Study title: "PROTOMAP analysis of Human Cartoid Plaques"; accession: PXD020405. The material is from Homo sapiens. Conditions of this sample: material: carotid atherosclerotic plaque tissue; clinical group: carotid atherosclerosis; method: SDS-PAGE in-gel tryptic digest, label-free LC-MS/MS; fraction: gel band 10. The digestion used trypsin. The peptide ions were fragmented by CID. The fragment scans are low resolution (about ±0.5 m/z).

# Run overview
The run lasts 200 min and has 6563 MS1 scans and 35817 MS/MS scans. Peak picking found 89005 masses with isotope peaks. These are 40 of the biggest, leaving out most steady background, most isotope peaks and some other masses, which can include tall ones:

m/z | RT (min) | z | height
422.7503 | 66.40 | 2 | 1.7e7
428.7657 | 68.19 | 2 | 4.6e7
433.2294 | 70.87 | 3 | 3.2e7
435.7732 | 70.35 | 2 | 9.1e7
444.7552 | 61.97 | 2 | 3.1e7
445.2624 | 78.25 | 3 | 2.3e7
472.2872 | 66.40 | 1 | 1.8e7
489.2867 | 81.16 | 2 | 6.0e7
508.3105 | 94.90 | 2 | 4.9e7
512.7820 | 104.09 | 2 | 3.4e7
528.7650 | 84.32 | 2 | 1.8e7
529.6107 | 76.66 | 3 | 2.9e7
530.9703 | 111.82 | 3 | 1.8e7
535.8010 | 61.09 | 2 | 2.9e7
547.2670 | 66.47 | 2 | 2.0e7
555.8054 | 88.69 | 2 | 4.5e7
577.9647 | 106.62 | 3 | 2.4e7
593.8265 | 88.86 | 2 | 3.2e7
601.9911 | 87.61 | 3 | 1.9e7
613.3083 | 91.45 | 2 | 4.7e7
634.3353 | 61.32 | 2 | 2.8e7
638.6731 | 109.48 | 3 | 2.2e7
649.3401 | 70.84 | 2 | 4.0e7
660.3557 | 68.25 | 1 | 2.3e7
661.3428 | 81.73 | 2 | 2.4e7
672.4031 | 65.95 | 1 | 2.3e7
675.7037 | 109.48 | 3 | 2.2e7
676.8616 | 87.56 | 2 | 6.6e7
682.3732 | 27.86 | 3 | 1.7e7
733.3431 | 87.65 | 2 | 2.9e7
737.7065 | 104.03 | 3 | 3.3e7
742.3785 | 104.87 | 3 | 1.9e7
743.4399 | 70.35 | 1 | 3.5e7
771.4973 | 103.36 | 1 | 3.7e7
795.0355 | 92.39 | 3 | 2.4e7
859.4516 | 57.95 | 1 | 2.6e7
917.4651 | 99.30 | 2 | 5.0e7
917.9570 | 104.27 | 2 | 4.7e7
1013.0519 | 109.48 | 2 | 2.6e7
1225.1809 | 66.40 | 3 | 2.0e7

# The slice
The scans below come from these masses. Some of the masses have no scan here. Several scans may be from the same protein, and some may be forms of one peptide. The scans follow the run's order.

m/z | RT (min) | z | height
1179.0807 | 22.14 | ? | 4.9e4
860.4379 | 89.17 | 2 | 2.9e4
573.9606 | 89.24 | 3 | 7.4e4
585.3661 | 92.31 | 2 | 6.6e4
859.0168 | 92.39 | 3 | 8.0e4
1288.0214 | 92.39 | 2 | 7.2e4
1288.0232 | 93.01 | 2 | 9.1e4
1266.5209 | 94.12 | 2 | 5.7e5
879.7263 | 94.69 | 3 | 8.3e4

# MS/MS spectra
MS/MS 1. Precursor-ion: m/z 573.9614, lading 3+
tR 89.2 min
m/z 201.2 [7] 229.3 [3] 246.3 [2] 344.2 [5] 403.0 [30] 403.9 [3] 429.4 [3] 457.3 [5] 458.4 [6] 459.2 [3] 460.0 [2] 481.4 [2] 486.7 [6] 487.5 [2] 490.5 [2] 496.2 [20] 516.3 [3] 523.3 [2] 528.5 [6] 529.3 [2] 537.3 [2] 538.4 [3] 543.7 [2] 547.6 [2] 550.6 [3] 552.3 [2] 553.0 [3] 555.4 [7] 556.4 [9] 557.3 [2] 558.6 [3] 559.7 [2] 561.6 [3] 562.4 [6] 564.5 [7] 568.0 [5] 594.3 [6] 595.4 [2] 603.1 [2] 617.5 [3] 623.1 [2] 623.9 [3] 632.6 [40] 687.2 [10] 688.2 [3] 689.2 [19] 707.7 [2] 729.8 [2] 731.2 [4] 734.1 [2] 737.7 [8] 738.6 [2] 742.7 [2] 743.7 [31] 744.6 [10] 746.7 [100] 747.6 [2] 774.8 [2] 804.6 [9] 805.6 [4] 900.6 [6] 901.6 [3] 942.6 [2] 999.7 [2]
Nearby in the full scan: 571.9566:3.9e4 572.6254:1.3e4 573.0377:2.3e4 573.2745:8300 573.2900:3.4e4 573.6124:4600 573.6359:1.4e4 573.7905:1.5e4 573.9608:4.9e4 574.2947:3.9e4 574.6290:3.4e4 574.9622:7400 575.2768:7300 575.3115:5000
Ion assignments: 403.0 b9²⁺; 458.4 y8²⁺; 552.3 y10²⁺; 689.2 y6; 737.7 b15²⁺ or y14-H2O²⁺; 746.7 y14²⁺
Sequences that fit:
1) LGGAGC(+57.02)TMGLLMALQAR (confident, 99%)
Source protein: Isoform 1 of Adhesion G protein-coupled receptor A1 (ADGRA1, Q86SQ6-1)

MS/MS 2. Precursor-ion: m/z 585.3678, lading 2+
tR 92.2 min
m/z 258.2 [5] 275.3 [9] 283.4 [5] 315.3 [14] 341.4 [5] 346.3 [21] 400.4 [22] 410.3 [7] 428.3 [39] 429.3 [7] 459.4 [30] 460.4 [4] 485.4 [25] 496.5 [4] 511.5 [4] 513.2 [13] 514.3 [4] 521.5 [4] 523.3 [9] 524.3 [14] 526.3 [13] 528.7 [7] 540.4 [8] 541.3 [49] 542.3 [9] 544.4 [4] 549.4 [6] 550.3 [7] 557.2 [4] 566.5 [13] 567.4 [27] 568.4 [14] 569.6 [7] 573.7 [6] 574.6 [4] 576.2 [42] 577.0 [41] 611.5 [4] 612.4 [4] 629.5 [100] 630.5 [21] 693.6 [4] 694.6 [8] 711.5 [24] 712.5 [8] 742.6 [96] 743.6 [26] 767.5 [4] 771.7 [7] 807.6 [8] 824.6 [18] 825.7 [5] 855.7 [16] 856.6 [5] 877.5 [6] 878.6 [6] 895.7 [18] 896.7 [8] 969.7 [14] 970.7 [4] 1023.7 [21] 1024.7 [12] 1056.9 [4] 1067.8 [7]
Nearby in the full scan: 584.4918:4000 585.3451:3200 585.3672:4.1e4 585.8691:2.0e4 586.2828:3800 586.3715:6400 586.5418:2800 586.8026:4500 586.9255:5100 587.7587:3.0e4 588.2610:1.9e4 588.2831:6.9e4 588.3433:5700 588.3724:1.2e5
Ion assignments: 346.3 y3; 400.4 a4; 410.3 b4-H2O; 428.3 b4; 429.3 b4 M+1; 459.4 y4; 460.4 y4 M+1; 485.4 y9²⁺; 576.2 prec-H2O²⁺; 693.6 b7-H2O; 694.6 b7-NH3; 711.5 b7; 712.5 b7 M+1; 742.6 y7; 743.6 y7 M+1; 807.6 b8-NH3; 824.6 b8; 825.7 b8 M+1; 969.7 y9; 970.7 y9 M+1; 1023.7 b10; 1024.7 b10 M+1
Sequences that fit:
1) LSLNVPSLKAK (possible, 60%)
2) IQREIALAKK (unlikely, 15%)
3) QIEGLKLLQK (unlikely, 10%)
Another sequence also explains some of the peaks.
Source protein: Leucine-rich repeat transmembrane protein CCDC168 (CCDC168, Q8NDH2), if the peptide is right

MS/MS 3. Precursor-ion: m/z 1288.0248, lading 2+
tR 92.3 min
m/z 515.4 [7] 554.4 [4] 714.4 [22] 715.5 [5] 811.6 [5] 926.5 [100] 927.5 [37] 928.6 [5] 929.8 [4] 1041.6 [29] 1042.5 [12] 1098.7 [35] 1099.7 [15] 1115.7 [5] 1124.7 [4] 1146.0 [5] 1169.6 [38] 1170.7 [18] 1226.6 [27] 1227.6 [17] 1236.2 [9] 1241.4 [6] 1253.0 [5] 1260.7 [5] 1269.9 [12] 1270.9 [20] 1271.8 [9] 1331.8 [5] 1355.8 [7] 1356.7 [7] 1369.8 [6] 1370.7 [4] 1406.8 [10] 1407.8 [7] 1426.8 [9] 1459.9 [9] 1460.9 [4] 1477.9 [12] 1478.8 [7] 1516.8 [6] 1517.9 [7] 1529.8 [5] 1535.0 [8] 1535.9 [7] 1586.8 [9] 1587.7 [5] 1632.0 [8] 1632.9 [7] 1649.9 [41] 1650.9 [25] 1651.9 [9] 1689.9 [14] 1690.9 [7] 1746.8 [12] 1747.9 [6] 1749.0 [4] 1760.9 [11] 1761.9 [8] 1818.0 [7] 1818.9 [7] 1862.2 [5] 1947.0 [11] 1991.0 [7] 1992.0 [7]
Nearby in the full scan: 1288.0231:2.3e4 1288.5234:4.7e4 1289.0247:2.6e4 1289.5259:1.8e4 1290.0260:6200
Ion assignments: 554.4 y4; 714.4 y5; 715.5 y5 M+1; 811.6 b8-H2O; 926.5 y7; 927.5 y7 M+1; 1098.7 y8; 1099.7 y8 M+1; 1115.7 y19-H2O²⁺; 1124.7 y19²⁺; 1169.6 y9; 1170.7 y9 M+1; 1226.6 y10; 1227.6 y10 M+1; 1331.8 b12-H2O; 1355.8 y11; 1356.7 y11 M+1; 1406.8 b13; 1407.8 b13 M+1; 1426.8 y12; 1459.9 b14-H2O; 1460.9 b14-H2O M+1; 1477.9 b14; 1478.8 b14 M+1; 1586.8 y13; 1587.7 y13 M+1; 1632.0 b15-H2O; 1632.9 b15-H2O M+1; 1649.9 b15; 1650.9 b15 M+1; 1746.8 y14; 1747.9 y14 M+1; 1818.0 y15; 1818.9 y15 M+1; 1947.0 y16
Sequences that fit:
1) EVVSLTEAC(+57.02)C(+57.02)AEGAD(+57.02)PDC(+57.02)YDTR (unlikely, 30%)
2) EVVSLTEAC(+57.02)C(+57.02)AE(+57.02)GADPDC(+57.02)YDTR (unlikely, 25%)
3) EVVSLTE(+57.02)AC(+57.02)C(+57.02)AEGADPDC(+57.02)YDTR (unlikely, 10%)
The doubt is over which residue is modified.
Source protein: Vitamin D-binding protein (GC, P02774), if the peptide is right

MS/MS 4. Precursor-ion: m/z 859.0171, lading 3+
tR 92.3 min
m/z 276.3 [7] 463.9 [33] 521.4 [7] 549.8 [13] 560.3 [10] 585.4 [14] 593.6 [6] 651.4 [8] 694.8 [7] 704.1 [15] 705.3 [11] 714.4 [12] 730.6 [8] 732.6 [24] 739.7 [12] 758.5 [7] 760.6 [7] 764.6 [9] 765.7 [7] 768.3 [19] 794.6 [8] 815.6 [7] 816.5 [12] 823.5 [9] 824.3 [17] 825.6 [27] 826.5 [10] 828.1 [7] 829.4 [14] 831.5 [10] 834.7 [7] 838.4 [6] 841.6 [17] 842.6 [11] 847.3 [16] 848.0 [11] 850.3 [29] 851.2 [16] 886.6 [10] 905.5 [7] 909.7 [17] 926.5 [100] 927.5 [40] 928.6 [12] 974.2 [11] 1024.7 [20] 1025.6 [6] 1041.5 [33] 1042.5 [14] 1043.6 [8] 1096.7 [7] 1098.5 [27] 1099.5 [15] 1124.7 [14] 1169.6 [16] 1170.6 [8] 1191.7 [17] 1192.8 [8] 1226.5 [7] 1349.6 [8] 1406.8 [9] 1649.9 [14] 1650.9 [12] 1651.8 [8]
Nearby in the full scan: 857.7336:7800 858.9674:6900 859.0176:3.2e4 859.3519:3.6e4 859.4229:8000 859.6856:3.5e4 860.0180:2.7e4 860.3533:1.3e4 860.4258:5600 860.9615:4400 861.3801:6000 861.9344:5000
Ion assignments: none
Sequences that fit: no reliable match

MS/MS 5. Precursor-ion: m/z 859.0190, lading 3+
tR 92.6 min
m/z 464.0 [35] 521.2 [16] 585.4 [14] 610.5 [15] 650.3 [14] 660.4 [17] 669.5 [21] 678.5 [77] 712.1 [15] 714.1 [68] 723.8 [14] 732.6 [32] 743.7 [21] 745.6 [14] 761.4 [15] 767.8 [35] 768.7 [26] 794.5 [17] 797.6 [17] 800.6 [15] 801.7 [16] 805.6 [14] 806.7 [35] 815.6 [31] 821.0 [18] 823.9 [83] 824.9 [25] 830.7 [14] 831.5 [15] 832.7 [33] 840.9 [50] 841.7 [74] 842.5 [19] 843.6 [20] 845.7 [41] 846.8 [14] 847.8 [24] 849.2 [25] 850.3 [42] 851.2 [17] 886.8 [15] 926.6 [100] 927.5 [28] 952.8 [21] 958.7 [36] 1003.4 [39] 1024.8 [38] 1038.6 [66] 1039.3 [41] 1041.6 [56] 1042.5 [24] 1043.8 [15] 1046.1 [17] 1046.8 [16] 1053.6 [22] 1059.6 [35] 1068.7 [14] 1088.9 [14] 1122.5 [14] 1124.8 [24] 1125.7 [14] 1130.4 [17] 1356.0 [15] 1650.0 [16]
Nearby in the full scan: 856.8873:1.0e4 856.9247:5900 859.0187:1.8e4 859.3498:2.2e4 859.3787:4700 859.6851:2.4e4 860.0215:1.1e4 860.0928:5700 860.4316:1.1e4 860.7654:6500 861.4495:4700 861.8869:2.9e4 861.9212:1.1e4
Ion assignments: none
Sequences that fit: no peptide assigned

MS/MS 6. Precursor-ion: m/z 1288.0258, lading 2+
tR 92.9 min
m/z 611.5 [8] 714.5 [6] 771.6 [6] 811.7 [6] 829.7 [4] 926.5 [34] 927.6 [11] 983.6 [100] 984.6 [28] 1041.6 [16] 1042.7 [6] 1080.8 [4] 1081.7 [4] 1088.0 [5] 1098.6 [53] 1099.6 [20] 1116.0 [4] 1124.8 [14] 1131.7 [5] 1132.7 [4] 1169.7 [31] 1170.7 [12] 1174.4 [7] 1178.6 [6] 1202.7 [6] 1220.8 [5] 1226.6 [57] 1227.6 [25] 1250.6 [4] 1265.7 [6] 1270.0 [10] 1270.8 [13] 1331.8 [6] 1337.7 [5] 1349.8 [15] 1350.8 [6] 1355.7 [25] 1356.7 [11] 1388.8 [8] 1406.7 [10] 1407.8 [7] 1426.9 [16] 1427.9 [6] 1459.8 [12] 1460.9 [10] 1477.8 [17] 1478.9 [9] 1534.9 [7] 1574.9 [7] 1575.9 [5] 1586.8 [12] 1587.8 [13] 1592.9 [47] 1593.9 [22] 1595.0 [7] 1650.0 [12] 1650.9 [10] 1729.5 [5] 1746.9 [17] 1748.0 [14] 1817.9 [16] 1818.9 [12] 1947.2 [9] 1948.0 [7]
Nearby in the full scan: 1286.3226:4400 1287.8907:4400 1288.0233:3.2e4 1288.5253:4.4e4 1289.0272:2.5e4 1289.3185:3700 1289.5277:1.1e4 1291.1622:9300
Ion assignments: 611.5 b6-H2O; 714.5 y5; 811.7 b8-H2O; 829.7 b8; 983.6 y7; 984.6 y7 M+1; 1098.6 y8; 1099.6 y8 M+1; 1124.8 y19²⁺; 1131.7 b10-H2O; 1169.7 y9; 1170.7 y9 M+1; 1174.4 y20²⁺; 1202.7 b11-H2O; 1220.8 b11; 1226.6 y10; 1227.6 y10 M+1; 1331.8 b12-H2O; 1337.7 y11-H2O; 1349.8 b12; 1350.8 b12 M+1; 1355.7 y11; 1356.7 y11 M+1; 1388.8 b13-H2O; 1406.7 b13; 1407.8 b13 M+1; 1426.9 y12; 1427.9 y12 M+1; 1459.8 b14-H2O; 1460.9 b14-H2O M+1; 1477.8 b14; 1478.9 b14 M+1; 1574.9 b15-H2O; 1575.9 b15-H2O M+1; 1586.8 y13; 1587.8 y13 M+1; 1592.9 b15; 1593.9 b15 M+1; 1746.9 y14; 1748.0 y14 M+1; 1817.9 y15; 1818.9 y15 M+1
Sequences that fit:
1) EVVSLTEAC(+57.02)C(+57.02)AEGADPD(+57.02)C(+57.02)YDTR (unlikely, 35%)
2) EVVSLTEAC(+57.02)C(+57.02)AEGADPDC(+57.02)YD(+57.02)TR (unlikely, 35%)
The doubt is over which residue is modified.
Source protein: Vitamin D-binding protein (GC, P02774), if the peptide is right

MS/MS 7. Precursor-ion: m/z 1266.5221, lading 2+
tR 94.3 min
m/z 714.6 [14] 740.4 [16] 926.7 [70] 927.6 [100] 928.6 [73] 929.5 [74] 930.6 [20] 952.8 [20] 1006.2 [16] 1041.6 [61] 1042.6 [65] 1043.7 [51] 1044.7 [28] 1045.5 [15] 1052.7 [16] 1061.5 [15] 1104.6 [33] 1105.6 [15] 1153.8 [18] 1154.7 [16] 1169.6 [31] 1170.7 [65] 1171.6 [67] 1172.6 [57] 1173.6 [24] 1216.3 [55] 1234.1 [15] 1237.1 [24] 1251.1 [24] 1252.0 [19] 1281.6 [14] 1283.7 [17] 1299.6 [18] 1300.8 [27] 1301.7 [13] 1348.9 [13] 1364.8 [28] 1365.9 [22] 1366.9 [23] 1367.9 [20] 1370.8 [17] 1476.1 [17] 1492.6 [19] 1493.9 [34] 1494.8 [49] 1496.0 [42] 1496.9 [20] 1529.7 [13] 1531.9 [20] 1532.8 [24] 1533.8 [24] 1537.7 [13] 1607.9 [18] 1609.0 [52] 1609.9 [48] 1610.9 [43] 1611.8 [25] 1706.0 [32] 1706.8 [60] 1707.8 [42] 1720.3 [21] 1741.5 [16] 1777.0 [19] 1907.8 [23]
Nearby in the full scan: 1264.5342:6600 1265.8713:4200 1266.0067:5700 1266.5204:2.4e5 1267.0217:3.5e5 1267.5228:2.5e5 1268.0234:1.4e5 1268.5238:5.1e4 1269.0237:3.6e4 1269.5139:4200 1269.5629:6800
Ion assignments: 714.6 y5; 740.4 b7-H2O; 926.7 y7; 952.8 y16²⁺; 1041.6 y8; 1169.6 y10; 1281.6 y11-NH3; 1529.7 y13
Sequences that fit:
1) EVVSLTEAC(+71.04)C(+57.02)AEGADPDC(+57.02)YDTR (unlikely, 35%)
Source protein: Vitamin D-binding protein (GC, P02774), if the peptide is right

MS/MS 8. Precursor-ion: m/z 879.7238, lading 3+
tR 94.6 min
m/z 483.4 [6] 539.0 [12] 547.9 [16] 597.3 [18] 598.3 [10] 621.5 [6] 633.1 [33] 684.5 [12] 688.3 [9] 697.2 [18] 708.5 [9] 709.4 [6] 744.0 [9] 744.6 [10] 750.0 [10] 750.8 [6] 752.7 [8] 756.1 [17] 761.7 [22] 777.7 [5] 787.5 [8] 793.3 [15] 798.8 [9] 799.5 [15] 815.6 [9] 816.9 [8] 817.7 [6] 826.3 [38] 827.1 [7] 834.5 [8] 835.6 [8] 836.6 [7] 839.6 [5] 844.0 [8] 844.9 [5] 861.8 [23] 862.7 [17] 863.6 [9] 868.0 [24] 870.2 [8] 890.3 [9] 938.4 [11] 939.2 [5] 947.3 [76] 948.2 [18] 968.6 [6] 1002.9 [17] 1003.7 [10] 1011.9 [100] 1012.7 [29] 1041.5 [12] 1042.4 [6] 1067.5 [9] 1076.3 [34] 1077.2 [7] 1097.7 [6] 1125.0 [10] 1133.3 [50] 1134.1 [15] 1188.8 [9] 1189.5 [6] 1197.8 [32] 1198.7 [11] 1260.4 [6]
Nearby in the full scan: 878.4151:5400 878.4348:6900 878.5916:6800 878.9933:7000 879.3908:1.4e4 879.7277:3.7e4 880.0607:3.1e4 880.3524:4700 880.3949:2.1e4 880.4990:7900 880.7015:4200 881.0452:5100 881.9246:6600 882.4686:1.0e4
Ion assignments: 483.4 y8²⁺; 547.9 y9²⁺; 597.3 b5-H2O; 633.1 y11²⁺; 708.5 y6; 826.3 y14²⁺; 890.3 y15²⁺; 947.3 y16²⁺; 1011.9 y17²⁺; 1076.3 y18²⁺; 1133.3 y19²⁺; 1197.8 y20²⁺
Sequences that fit:
1) ELENEENQEEQ(+0.98)GLEEKGEEFAR (likely, 70%)
2) ELENEEN(+0.98)QEEQGLEEKGEEFAR (unlikely, 5%)
3) ELENEENQ(+0.98)EEQGLEEKGEEFAR (unlikely, 5%)
The doubt is over which residue is modified.
Source protein: Protein NOXP20 (FAM114A1, Q8IWE2), if the peptide is right

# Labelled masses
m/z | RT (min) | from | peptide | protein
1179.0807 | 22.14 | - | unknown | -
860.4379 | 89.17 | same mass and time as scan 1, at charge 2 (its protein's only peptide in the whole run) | LGGAGC(+57.02)TMGLLMALQAR | ADGRA1 (rests on one peptide)
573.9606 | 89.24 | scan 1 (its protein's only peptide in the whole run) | LGGAGC(+57.02)TMGLLMALQAR | ADGRA1 (rests on one peptide)
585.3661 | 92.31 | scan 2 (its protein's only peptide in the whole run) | LSLNVPSLKAK (uncertain) | CCDC168, if the peptide is right (rests on one peptide)
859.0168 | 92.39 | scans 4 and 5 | unknown | -
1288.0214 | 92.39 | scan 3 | EVVSLTEAC(+57.02)C(+57.02)AEGAD(+57.02)PDC(+57.02)YDTR (only a guess) | GC, if the peptide is right
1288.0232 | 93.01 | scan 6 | EVVSLTEAC(+57.02)C(+57.02)AEGADPD(+57.02)C(+57.02)YDTR (only a guess) | GC, if the peptide is right
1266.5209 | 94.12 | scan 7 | EVVSLTEAC(+71.04)C(+57.02)AEGADPDC(+57.02)YDTR (only a guess) | GC, if the peptide is right
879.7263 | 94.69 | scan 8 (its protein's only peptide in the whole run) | ELENEENQEEQ(+0.98)GLEEKGEEFAR (uncertain) | FAM114A1, if the peptide is right (rests on one peptide)